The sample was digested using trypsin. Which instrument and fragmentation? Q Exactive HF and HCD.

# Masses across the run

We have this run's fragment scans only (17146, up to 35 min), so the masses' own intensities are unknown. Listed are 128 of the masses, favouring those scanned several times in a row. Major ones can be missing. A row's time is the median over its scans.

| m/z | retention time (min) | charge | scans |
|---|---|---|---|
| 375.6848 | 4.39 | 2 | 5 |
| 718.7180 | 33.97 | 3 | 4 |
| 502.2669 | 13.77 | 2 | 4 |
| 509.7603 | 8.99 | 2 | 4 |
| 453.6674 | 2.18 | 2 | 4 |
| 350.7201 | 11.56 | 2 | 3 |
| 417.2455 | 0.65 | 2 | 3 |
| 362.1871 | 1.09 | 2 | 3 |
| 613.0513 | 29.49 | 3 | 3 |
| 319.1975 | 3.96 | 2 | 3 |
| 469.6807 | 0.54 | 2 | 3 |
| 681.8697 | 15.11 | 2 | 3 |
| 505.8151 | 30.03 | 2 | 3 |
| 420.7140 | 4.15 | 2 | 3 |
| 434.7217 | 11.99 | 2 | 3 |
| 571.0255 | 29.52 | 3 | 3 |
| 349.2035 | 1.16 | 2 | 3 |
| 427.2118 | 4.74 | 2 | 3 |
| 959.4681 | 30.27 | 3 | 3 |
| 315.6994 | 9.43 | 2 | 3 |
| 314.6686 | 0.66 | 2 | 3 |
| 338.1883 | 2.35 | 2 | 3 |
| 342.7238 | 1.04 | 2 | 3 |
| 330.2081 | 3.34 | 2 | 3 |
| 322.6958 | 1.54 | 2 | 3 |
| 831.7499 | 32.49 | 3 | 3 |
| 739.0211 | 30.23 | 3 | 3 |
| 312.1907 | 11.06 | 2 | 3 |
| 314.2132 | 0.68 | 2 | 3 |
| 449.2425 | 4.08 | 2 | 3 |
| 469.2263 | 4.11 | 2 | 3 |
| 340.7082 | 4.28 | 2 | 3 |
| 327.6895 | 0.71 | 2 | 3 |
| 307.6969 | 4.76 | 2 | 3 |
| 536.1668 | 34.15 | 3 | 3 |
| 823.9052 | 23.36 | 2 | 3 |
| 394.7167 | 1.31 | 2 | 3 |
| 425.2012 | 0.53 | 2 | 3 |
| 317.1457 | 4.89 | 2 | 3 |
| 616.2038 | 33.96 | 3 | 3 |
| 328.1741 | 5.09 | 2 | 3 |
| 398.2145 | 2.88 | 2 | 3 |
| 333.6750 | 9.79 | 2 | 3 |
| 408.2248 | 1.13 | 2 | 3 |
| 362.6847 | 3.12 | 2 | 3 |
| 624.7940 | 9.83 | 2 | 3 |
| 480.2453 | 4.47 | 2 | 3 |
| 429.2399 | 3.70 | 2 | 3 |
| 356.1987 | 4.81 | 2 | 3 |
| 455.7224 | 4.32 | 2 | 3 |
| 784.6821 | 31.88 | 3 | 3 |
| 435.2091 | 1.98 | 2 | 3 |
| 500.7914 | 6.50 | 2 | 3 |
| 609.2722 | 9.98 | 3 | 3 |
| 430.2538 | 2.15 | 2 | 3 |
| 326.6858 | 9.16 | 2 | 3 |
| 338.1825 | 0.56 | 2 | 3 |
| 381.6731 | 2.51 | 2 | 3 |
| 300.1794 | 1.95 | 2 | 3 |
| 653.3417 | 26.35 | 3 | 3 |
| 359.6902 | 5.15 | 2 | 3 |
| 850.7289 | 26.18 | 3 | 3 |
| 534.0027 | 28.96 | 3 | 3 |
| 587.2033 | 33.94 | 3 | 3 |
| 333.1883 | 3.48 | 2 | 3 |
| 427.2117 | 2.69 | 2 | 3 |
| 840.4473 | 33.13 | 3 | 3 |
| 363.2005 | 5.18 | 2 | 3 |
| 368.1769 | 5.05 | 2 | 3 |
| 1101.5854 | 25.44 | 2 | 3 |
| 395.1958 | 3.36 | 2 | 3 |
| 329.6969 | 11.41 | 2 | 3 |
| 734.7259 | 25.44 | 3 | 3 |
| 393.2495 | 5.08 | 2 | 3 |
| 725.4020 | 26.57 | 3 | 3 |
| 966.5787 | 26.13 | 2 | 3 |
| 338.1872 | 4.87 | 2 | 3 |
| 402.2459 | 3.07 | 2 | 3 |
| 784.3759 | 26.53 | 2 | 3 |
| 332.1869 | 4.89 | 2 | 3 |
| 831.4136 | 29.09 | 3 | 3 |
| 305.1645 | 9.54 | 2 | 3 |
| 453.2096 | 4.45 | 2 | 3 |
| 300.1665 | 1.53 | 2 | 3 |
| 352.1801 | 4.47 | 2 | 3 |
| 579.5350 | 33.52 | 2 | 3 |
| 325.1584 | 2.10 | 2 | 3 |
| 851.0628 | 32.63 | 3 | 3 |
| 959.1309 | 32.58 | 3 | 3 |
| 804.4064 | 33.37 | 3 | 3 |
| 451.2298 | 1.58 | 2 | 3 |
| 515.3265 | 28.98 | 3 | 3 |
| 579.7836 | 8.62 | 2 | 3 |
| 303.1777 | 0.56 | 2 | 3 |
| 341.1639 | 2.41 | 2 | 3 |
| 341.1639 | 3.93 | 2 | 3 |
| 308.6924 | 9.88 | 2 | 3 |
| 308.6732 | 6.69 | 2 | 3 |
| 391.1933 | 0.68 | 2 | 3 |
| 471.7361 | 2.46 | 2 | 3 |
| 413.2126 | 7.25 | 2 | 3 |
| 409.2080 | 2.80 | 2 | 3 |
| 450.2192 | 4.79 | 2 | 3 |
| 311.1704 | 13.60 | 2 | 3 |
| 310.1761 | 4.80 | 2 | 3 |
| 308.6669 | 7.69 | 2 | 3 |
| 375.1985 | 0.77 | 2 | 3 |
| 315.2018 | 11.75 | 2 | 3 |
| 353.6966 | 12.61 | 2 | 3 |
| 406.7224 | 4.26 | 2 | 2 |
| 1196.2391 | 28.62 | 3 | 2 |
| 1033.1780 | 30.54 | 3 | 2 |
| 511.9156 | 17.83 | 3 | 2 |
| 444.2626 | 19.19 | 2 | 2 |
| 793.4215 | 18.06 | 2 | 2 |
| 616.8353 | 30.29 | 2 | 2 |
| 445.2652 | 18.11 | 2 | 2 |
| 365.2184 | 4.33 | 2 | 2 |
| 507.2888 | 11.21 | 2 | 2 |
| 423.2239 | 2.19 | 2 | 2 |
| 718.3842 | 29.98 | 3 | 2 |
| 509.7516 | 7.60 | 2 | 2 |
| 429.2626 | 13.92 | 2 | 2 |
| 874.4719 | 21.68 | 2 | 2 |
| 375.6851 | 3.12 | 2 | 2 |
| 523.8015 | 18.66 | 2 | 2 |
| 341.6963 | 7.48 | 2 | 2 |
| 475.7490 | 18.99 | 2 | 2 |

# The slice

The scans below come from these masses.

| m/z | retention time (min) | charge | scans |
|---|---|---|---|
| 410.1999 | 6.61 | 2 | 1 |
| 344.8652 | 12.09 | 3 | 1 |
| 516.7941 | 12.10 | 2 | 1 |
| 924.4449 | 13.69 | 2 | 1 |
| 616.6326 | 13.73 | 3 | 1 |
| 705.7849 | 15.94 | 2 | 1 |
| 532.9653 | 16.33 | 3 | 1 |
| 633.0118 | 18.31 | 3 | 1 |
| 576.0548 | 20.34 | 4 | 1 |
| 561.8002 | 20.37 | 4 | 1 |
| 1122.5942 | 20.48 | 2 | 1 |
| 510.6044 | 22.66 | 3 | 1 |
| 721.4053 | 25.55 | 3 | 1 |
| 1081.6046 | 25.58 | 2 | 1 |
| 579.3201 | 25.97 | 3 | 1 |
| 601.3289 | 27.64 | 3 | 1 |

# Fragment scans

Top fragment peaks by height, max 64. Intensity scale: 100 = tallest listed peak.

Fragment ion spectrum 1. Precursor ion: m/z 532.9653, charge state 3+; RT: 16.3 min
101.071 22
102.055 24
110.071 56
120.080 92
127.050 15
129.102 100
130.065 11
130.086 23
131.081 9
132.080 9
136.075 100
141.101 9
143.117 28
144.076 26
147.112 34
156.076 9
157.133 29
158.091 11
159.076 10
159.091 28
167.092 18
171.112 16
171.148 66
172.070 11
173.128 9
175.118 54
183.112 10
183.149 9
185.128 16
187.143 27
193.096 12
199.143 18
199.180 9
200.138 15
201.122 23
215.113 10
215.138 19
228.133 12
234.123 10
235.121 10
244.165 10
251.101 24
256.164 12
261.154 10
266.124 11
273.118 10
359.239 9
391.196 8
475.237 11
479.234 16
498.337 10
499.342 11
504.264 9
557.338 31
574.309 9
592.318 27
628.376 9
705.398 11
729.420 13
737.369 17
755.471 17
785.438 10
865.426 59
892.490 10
Sequences that fit:
- HQVNILYTAPTAIR - 0.99
Matched peaks:
- 101.07: imm(Q)
- 110.07: imm(H)
- 136.08: imm(Y)
- 158.09: y1-NH3
- 175.12: y1
- 266.12: b2
- 359.24: y3
- 479.23: b4
- 557.34: y5
- 574.31: b5-H2O
- 592.32: b5
- 628.38: y6
- 705.40: b6
- 729.42: y7
- 892.49: y8

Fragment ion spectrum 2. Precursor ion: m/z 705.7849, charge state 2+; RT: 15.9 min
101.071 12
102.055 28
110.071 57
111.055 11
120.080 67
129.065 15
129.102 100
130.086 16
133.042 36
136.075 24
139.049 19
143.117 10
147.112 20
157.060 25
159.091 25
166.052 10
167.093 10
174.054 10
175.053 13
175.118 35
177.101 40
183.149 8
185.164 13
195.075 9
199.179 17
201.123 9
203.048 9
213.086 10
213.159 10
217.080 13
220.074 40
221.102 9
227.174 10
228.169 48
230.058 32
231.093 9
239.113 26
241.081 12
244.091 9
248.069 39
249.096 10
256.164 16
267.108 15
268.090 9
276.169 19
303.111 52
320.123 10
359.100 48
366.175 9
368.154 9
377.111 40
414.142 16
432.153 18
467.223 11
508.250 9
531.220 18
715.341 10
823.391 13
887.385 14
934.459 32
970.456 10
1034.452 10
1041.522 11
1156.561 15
Sequences that fit:
- C[Carbamidomethyl]SEFGDAIVEHM[Oxidation] - 0.99
Matched peaks:
- 102.06: imm(E)
- 110.07: imm(H)
- 120.08: imm(F)
- 133.04: a1
- 166.05: y1
- 220.07: a2
- 230.06: b2-H2O
- 239.11: y2-CH4SO
- 244.09: internal GDA
- 248.07: b2
- 303.11: y2
- 320.12: internal FGD
- 359.10: b3-H2O
- 366.18: internal VEH
- 368.15: y3-CH4SO
- 377.11: b3
- 414.14: y3-H2O
- 432.15: y3
- 467.22: y4-CH4SO
- 531.22: y4
- 715.34: y6
- 823.39: y8-CH4SO
- 887.39: y8
- 970.46: y9-CH4SO
- 1034.45: y9

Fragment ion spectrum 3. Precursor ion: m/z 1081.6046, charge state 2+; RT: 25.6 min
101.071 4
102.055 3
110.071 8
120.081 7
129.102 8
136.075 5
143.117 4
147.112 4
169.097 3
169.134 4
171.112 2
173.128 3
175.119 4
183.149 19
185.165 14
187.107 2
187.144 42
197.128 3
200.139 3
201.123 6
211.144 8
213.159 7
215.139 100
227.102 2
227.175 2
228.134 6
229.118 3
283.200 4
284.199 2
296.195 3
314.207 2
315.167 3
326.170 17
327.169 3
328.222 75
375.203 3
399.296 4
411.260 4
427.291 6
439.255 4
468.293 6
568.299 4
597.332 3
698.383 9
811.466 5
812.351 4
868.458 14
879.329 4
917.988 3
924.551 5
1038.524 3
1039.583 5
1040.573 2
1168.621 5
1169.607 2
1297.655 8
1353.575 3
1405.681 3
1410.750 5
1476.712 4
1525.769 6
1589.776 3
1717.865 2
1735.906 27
Sequences that fit:
- TILVPIDIEEDLLTEHALK - 0.90
Matched peaks:
- 102.06: imm(E)
- 110.07: imm(H)
- 129.10: y1-H2O
- 147.11: y1
- 183.15: internal PI-CO
- 185.17: internal LV-CO
- 187.14: a2
- 197.13: b2-H2O
- 201.12: internal ID-CO
- 211.14: internal PI
- 213.16: internal LV
- 215.14: b2
- 227.18: internal IL
- 229.12: internal ID
- 314.21: y3-NH3
- 326.17: internal PID
- 328.22: b3
- 399.30: a4
- 427.29: b4
- 439.26: internal PIDI
- 468.29: y4
- 568.30: internal PIDIE
- 597.33: y5
- 698.38: y6
- 811.47: y7
- 868.46: y15++
- 917.99: y16++
- 924.55: y8
- 1039.58: y9
- 1168.62: y10
- 1297.66: y11
- 1410.75: y12
- 1525.77: y13
- 1735.91: y15

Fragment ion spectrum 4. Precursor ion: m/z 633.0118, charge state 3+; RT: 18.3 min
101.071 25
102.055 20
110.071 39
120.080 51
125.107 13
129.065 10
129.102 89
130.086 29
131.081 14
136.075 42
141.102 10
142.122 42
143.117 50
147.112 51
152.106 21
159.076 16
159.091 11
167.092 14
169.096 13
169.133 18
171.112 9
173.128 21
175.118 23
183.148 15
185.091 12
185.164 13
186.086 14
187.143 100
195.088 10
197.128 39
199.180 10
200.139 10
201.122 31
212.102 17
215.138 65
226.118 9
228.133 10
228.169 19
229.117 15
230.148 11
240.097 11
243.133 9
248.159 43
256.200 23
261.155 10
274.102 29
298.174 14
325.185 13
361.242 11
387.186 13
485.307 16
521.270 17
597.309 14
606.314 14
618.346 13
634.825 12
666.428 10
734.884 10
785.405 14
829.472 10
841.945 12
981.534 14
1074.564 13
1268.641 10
Sequences that fit:
- LTLTTVGHDEVIEQITK - 0.99
Matched peaks:
- 101.07: imm(Q)
- 102.06: imm(E)
- 110.07: imm(H)
- 129.10: y1-H2O
- 130.09: y1-NH3
- 147.11: y1
- 187.14: a2
- 197.13: b2-H2O
- 215.14: b2
- 230.15: y2-H2O
- 248.16: y2
- 361.24: y3
- 597.31: y10-H2O++
- 606.31: y10++
- 618.35: y5
- 634.83: y11++
- 734.88: y13++
- 785.41: y14++
- 841.95: y15++
- 1074.56: y9
- 1268.64: y11

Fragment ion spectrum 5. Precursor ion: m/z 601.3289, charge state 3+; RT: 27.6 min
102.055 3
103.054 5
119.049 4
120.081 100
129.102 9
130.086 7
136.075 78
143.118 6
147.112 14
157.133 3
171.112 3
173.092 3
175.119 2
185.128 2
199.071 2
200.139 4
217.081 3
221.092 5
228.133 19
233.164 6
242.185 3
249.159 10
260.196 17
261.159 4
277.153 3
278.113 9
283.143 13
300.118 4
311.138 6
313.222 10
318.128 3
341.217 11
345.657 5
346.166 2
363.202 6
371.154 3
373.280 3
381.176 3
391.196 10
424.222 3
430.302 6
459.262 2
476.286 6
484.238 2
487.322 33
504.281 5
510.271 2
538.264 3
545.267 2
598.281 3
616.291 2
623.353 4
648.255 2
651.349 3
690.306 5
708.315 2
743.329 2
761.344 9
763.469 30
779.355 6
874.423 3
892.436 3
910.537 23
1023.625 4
Sequences that fit:
- YGGLSETALFYIGGIIK - 0.99
Matched peaks:
- 102.06: imm(E)
- 120.08: imm(F)
- 129.10: y1-H2O
- 130.09: y1-NH3
- 136.08: imm(Y)
- 143.12: internal GL-CO
- 147.11: y1
- 157.13: internal AL-CO
- 171.11: internal GL
- 173.09: internal TA
- 185.13: internal AL
- 199.07: internal SE-H2O
- 217.08: internal SE
- 221.09: b2
- 228.13: internal GGL
- 233.16: internal LF-CO
- 242.19: y2-H2O
- 249.16: internal YI-CO
- 260.20: y2
- 261.16: internal LF
- 277.15: internal YI
- 278.11: b3
- 283.14: internal FY-CO
- 300.12: internal SET-H2O
- 311.14: internal FY
- 318.13: internal SET
- 341.22: internal IGGI
- 363.20: a4
- 373.28: y3
- 391.20: b4
- 424.22: internal LFY
- 430.30: y4
- 487.32: y5
- 690.31: b7-H2O
- 708.32: b7
- 761.34: b8-H2O
- 763.47: y7
- 779.36: b8
- 874.42: b9-H2O
- 892.44: b9
- 910.54: y8
- 1023.63: y9

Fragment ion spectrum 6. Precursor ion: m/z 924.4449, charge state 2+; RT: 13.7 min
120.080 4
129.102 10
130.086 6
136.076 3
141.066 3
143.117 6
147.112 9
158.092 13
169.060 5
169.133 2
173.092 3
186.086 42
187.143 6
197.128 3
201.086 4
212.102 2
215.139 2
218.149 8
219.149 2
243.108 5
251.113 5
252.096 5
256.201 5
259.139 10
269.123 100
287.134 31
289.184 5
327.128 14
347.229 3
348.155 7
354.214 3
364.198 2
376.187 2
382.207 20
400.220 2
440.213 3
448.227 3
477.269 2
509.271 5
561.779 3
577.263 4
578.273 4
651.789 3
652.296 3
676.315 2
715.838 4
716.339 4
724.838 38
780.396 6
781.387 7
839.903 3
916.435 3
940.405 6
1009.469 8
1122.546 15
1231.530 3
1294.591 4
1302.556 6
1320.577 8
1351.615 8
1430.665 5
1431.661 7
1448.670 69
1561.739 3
Sequences that fit:
- NATLPGGDIGGDRDGYAAK - 0.99
Matched peaks:
- 129.10: y1-H2O
- 130.09: y1-NH3
- 136.08: imm(Y)
- 147.11: y1
- 158.09: a2
- 169.06: b2-NH3
- 173.09: internal AT
- 186.09: b2
- 187.14: internal TL-CO
- 197.13: internal TL-H2O
- 212.10: internal PGG
- 215.14: internal TL
- 218.15: y2
- 259.14: a3
- 269.12: b3-H2O
- 287.13: b3
- 289.18: y3
- 327.13: internal PGGD
- 382.21: b4-H2O
- 400.22: b4
- 440.21: internal PGGDI
- 509.27: y5
- 561.78: y11++
- 676.32: y14++
- 715.84: y15-H2O++
- 716.34: y15-H2O++ 13C
- 724.84: y15++
- 780.40: y7
- 781.39: y16++
- 1009.47: y10
- 1122.55: y11
- 1294.59: y13
- 1351.62: y14
- 1430.67: y15-H2O
- 1431.66: y15-H2O 13C
- 1448.67: y15
- 1561.74: y16

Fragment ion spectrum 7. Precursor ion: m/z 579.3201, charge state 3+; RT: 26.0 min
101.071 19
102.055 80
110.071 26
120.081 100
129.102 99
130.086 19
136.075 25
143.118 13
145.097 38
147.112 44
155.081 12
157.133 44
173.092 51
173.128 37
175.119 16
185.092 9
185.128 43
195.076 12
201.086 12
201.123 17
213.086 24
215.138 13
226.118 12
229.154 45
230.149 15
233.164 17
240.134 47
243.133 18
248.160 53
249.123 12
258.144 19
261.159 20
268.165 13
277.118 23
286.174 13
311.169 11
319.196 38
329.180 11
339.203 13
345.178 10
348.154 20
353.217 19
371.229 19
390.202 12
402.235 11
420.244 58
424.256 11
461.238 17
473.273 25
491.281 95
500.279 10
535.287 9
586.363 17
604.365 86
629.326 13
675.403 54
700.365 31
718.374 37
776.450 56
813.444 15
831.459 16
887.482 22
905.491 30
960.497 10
Sequences that fit:
- EKIFEALETALATATK - 0.99
Matched peaks:
- 102.06: a1
- 120.08: imm(F)
- 129.10: y1-H2O
- 130.09: y1-NH3
- 145.10: internal TA-CO
- 147.11: y1
- 155.08: internal TA-H2O
- 157.13: internal AL-CO
- 173.09: internal TA
- 185.13: internal AL
- 201.09: internal EA
- 215.14: internal LE-CO
- 230.15: a2
- 233.16: internal IF-CO
- 240.13: b2-H2O
- 243.13: internal LE
- 248.16: y2
- 249.12: internal FE-CO
- 258.14: b2
- 261.16: internal IF
- 268.17: internal TAL-H2O
- 277.12: internal FE
- 286.17: internal TAL
- 319.20: y3
- 345.18: internal ATAT
- 348.15: internal FEA
- 353.22: b3-H2O
- 371.23: b3
- 390.20: internal IFE
- 402.24: y4-H2O
- 420.24: y4
- 461.24: internal IFEA
- 473.27: y5-H2O
- 491.28: y5
- 604.37: y6
- 629.33: b5-H2O
- 675.40: y7
- 700.37: b6-H2O
- 718.37: b6
- 776.45: y8
- 813.44: b7-H2O
- 831.46: b7
- 887.48: y9-H2O
- 905.49: y9
- 960.50: b8

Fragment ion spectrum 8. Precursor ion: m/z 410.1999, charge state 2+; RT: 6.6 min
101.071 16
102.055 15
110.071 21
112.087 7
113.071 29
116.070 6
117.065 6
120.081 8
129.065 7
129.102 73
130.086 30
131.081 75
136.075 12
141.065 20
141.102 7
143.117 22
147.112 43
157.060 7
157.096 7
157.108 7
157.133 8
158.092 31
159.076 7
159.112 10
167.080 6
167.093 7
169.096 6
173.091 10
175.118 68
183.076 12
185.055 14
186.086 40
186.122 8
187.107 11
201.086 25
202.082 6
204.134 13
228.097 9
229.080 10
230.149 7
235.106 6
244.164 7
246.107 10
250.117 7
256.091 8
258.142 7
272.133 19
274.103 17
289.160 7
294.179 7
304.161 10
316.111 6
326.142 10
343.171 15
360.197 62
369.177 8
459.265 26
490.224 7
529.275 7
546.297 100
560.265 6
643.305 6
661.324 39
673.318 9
Sequences that fit:
- [Carbamidomethyl]-TDSVANR - 0.85
Matched peaks:
- 112.09: imm(R-NH3)
- 131.08: a1
- 157.11: y1-H2O
- 158.09: y1-NH3
- 159.08: b1
- 159.11: internal SV-CO
- 169.10: internal SV-H2O
- 175.12: y1
- 186.09: internal AN
- 187.11: internal SV
- 246.11: a2
- 256.09: b2-H2O
- 258.14: internal SVA
- 272.13: y2-NH3
- 274.10: b2
- 289.16: y2
- 343.17: y3-NH3
- 360.20: y3
- 459.27: y4
- 529.28: y5-NH3
- 546.30: y5
- 661.32: y6

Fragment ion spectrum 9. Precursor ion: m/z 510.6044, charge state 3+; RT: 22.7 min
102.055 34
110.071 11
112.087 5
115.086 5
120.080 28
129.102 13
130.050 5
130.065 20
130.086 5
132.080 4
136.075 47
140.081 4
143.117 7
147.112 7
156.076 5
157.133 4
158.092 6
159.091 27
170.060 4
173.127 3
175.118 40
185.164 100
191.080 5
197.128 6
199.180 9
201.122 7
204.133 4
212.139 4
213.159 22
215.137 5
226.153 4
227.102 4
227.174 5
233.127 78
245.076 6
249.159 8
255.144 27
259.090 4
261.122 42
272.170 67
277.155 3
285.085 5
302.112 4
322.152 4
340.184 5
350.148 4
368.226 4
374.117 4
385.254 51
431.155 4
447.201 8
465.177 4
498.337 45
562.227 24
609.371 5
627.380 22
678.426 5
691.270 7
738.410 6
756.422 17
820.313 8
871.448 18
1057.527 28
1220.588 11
Sequences that fit:
- VIPYWDEEILPR - 0.99
Matched peaks:
- 102.06: imm(E)
- 112.09: imm(R-NH3)
- 136.08: imm(Y)
- 158.09: y1-NH3
- 159.09: imm(W)
- 175.12: y1
- 185.16: a2
- 199.18: internal IL-CO
- 213.16: b2
- 227.17: internal IL
- 233.13: internal PY-CO
- 245.08: internal DE
- 255.14: y2-NH3
- 259.09: internal EE
- 261.12: internal PY
- 272.17: y2
- 302.11: internal WD
- 322.15: internal YW-CO
- 350.15: internal YW
- 368.23: y3-NH3
- 374.12: internal DEE
- 385.25: y3
- 431.16: internal WDE
- 447.20: internal PYW
- 465.18: internal YWD
- 498.34: y4
- 562.23: internal PYWD
- 609.37: y5-H2O
- 627.38: y5
- 691.27: internal PYWDE
- 738.41: y6-H2O
- 756.42: y6
- 820.31: internal PYWDEE
- 871.45: y7
- 1057.53: y8
- 1220.59: y9

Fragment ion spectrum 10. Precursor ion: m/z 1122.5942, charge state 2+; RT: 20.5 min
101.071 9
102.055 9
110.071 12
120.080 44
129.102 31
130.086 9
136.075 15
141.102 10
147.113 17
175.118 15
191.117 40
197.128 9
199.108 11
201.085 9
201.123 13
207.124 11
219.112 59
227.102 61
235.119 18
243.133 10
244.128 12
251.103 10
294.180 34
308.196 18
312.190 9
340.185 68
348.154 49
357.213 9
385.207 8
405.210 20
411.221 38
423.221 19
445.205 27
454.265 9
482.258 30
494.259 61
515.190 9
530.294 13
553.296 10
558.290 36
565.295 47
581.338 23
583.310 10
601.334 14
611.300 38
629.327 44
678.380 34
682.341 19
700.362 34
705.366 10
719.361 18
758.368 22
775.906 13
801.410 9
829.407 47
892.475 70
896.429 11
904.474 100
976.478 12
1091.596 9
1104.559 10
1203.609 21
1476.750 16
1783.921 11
Sequences that fit:
- AFELPPLPYAHDALQPHISK - 0.90
Matched peaks:
- 101.07: imm(Q)
- 102.06: imm(E)
- 110.07: imm(H)
- 120.08: imm(F)
- 129.10: y1-H2O
- 130.09: y1-NH3
- 136.08: imm(Y)
- 147.11: y1
- 191.12: a2
- 219.11: b2
- 308.20: internal LPP
- 340.19: internal ELP
- 348.15: b3
- 530.29: a5
- 558.29: b5
- 581.34: y5
- 892.48: y16++
- 1476.75: y13

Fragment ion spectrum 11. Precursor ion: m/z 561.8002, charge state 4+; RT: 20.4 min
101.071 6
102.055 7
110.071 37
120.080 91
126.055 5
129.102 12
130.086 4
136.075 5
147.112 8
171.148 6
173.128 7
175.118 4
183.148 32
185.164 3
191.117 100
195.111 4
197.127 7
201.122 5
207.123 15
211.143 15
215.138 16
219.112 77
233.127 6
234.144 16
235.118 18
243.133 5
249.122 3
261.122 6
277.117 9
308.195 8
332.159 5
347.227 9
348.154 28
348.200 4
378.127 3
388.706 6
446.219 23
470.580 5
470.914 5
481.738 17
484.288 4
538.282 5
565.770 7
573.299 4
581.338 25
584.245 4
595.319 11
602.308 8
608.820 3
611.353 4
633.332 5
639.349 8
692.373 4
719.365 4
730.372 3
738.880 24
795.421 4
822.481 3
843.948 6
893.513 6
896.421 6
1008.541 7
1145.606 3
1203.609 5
The same neutral mass as scan 10, at another charge and at about the same time. Shared peaks include scan 10's b2, b3, y1 and y5.
Sequences that fit:
- AFELPPLPYAHDALQPHISK - 0.99
Matched peaks:
- 101.07: imm(Q)
- 102.06: imm(E)
- 110.07: imm(H)
- 120.08: imm(F)
- 129.10: y1-H2O
- 130.09: y1-NH3
- 136.08: imm(Y)
- 147.11: y1
- 173.13: internal IS-CO
- 183.15: internal LP-CO
- 191.12: a2
- 195.11: internal PP
- 201.12: internal IS
- 207.12: internal PH-CO
- 211.14: internal LP
- 215.14: internal EL-CO
- 219.11: b2
- 233.13: internal PY-CO
- 234.14: y2
- 235.12: internal PH
- 243.13: internal EL
- 249.12: internal FE-CO
- 261.12: internal PY
- 277.12: internal FE
- 308.20: internal LPP
- 332.16: internal PYA
- 347.23: y3
- 348.15: b3
- 348.20: internal PHI
- 484.29: y4
- 573.30: y10++
- 581.34: y5
- 584.25: internal PYAHD
- 595.32: y16+++
- 608.82: y11++
- 639.35: internal PPLPYA
- 692.37: y6-NH3
- 730.37: y13-NH3++
- 738.88: y13++
- 795.42: y14++
- 822.48: y7
- 843.95: y15++
- 893.51: y8
- 1008.54: y9
- 1145.61: y10

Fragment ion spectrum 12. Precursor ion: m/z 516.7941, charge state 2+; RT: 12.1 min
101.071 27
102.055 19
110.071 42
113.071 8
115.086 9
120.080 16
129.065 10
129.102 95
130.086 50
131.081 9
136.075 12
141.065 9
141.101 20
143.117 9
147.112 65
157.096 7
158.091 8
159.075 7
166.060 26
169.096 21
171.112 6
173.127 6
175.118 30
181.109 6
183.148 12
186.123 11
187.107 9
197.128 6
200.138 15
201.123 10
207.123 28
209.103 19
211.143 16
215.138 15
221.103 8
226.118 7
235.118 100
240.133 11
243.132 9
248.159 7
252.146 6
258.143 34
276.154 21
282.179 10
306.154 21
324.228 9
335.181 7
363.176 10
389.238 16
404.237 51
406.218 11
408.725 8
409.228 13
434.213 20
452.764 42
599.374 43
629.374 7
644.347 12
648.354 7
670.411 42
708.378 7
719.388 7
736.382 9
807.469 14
Sequences that fit:
- GAPHAPLIEK - 0.99
Matched peaks:
- 101.07: a2
- 102.06: imm(E)
- 110.07: imm(H)
- 129.07: b2
- 129.10: y1-H2O
- 130.09: y1-NH3
- 141.10: internal AP-CO
- 147.11: y1
- 169.10: internal AP
- 181.11: internal HA-CO
- 183.15: internal PL-CO
- 207.12: internal PH-CO
- 209.10: internal HA
- 211.14: internal PL
- 215.14: internal IE-CO
- 226.12: b3
- 235.12: internal PH
- 243.13: internal IE
- 258.14: y2-H2O
- 276.15: y2
- 282.18: internal APL
- 306.15: internal APH
- 324.23: internal PLI
- 335.18: a4
- 363.18: b4
- 389.24: y3
- 404.24: y7++
- 406.22: a5
- 434.21: b5
- 452.76: y8++
- 599.37: y5
- 629.37: internal PHAPLI
- 644.35: b7
- 670.41: y6
- 807.47: y7

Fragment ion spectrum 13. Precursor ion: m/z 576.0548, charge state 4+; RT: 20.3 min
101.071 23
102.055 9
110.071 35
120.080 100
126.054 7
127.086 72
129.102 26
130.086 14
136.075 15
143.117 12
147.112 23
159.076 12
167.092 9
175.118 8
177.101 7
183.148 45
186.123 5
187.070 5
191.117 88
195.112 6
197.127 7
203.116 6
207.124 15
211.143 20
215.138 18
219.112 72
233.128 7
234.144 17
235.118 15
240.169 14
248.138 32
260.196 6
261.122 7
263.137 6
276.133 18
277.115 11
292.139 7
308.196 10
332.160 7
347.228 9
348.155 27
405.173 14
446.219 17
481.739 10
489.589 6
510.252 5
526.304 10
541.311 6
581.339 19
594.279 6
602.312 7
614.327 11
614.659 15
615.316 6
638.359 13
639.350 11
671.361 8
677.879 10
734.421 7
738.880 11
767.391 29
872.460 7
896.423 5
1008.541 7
Sequences that fit:
- AFELPPLPYAH[Carbamidomethyl]DALQPHISK - 0.50
- AFELPPLPYAHDALQPH[Carbamidomethyl]ISK - 0.15
The peaks do not settle the modification site.
Matched peaks (top candidate):
- 101.07: imm(Q)
- 102.06: imm(E)
- 110.07: imm(H)
- 120.08: imm(F)
- 129.10: y1-H2O
- 130.09: y1-NH3
- 136.08: imm(Y)
- 147.11: y1
- 159.08: internal DA-CO
- 183.15: internal LP-CO
- 187.07: internal DA
- 191.12: a2
- 195.11: internal PP
- 207.12: internal PH-CO
- 211.14: internal LP
- 219.11: b2
- 233.13: internal PY-CO
- 234.14: y2
- 235.12: internal PH
- 261.12: internal PY
- 308.20: internal LPP
- 332.16: internal PYA
- 347.23: y3
- 348.16: b3
- 581.34: y5
- 614.33: y16+++
- 614.66: y16+++ 13C
- 639.35: internal PPLPYA
- 767.39: y13++
- 872.46: y15++
- 1008.54: y9

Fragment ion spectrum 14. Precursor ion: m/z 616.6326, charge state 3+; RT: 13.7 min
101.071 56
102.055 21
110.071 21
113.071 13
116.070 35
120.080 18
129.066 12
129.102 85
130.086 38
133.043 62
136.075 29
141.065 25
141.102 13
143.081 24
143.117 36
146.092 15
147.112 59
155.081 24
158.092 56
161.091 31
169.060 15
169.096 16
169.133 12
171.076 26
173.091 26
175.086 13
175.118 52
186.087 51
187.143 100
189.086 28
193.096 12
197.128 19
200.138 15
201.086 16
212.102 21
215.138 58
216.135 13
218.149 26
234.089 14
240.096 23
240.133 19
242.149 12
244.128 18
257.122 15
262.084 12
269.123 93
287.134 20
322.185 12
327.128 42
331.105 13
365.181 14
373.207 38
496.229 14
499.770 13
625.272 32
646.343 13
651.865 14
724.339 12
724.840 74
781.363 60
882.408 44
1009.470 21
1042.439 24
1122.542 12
Same neutral mass as scan 6, in a different charge state and at about the same time. The peaks in common include scan 6's b2, b3, y1, y2, y10, y11 and y15++.
Sequences that fit:
- NATLPGGDIGGDRDGYAAK - 0.90
Matched peaks:
- 129.10: y1-H2O
- 130.09: y1-NH3
- 136.08: imm(Y)
- 147.11: y1
- 158.09: a2
- 169.06: b2-NH3
- 186.09: b2
- 200.14: y2-H2O
- 212.10: internal PGG
- 218.15: y2
- 269.12: b3-H2O
- 287.13: b3
- 327.13: internal PGGD
- 496.23: y10-H2O++
- 724.84: y15++
- 1009.47: y10
- 1122.54: y11

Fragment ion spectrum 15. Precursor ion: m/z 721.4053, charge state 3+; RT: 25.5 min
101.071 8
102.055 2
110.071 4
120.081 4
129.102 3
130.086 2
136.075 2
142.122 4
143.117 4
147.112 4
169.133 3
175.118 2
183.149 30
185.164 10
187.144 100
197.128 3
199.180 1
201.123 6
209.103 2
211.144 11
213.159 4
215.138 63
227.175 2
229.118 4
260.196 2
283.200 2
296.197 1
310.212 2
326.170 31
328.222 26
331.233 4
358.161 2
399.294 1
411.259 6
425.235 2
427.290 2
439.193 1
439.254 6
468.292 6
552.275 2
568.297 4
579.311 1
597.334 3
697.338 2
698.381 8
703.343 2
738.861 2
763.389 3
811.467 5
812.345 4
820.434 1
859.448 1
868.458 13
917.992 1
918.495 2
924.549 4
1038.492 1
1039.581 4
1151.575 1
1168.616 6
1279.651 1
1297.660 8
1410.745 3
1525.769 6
Same neutral mass as scan 3, at another charge and at about the same time. Shared peaks include scan 3's y8, y9, y10, y11, y12, y13, y15++ and y16++.
Sequences that fit:
- TILVPIDIEEDLLTEHALK - 0.90
Matched peaks:
- 102.06: imm(E)
- 110.07: imm(H)
- 129.10: y1-H2O
- 130.09: y1-NH3
- 147.11: y1
- 183.15: internal PI-CO
- 185.16: internal LV-CO
- 187.14: a2
- 197.13: b2-H2O
- 199.18: internal IL-CO
- 201.12: internal ID-CO
- 209.10: internal HA
- 211.14: internal PI
- 213.16: internal LV
- 215.14: b2
- 227.18: internal IL
- 229.12: internal ID
- 260.20: y2
- 310.21: b3-H2O
- 326.17: internal PID
- 328.22: b3
- 331.23: y3
- 358.16: internal DIE
- 399.29: a4
- 425.24: internal VPID
- 427.29: b4
- 439.19: internal TEHA
- 439.25: internal PIDI
- 468.29: y4
- 568.30: internal PIDIE
- 597.33: y5
- 697.34: internal PIDIEE
- 698.38: y6
- 763.39: y13++
- 811.47: y7
- 859.45: y15-H2O++
- 868.46: y15++
- 917.99: y16++
- 918.50: y16++ 13C
- 924.55: y8
- 1039.58: y9
- 1168.62: y10
- 1279.65: y11-H2O
- 1297.66: y11
- 1410.75: y12
- 1525.77: y13

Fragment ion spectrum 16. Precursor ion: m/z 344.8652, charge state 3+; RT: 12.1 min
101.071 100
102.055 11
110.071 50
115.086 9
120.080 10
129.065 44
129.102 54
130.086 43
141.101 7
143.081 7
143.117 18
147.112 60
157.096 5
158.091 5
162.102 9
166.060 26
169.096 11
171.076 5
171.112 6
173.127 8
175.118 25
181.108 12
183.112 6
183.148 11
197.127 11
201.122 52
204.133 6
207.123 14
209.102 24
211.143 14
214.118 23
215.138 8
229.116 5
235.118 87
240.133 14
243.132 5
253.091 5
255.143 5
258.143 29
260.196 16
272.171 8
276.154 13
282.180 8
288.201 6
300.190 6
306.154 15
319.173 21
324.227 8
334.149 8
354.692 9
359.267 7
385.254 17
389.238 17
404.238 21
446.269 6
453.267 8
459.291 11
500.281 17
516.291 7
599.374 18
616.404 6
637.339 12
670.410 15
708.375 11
The same neutral mass as scan 12, at another charge and at about the same time. The peaks in common include scan 12's b2, y1, y2, y3, y5, y6 and y7++.
Sequences that fit:
- GAPHAPLIEK - 0.99
Matched peaks:
- 101.07: a2
- 102.06: imm(E)
- 110.07: imm(H)
- 129.07: b2
- 129.10: y1-H2O
- 130.09: y1-NH3
- 147.11: y1
- 258.14: y2-H2O
- 276.15: y2
- 282.18: internal APL
- 300.19: y5++
- 306.15: internal APH
- 324.23: internal PLI
- 389.24: y3
- 404.24: y7++
- 453.27: internal PLIE
- 516.29: internal PHAPL
- 599.37: y5
- 670.41: y6

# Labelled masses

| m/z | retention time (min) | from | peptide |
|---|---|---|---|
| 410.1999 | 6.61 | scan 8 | [Carbamidomethyl]-TDSVANR |
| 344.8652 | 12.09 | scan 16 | GAPHAPLIEK |
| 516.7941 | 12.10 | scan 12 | GAPHAPLIEK |
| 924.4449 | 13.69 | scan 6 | NATLPGGDIGGDRDGYAAK |
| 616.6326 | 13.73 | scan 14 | NATLPGGDIGGDRDGYAAK |
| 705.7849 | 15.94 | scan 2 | C[Carbamidomethyl]SEFGDAIVEHM[Oxidation] |
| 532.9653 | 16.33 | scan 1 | HQVNILYTAPTAIR |
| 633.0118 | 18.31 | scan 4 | LTLTTVGHDEVIEQITK |
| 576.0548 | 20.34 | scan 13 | AFELPPLPYAH[Carbamidomethyl]DALQPHISK (only a guess) |
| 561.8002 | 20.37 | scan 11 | AFELPPLPYAHDALQPHISK |
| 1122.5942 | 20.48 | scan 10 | AFELPPLPYAHDALQPHISK |
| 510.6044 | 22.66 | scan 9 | VIPYWDEEILPR |
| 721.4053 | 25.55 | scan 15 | TILVPIDIEEDLLTEHALK |
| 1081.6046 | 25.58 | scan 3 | TILVPIDIEEDLLTEHALK |
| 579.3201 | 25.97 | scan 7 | EKIFEALETALATATK |
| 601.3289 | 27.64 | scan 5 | YGGLSETALFYIGGIIK |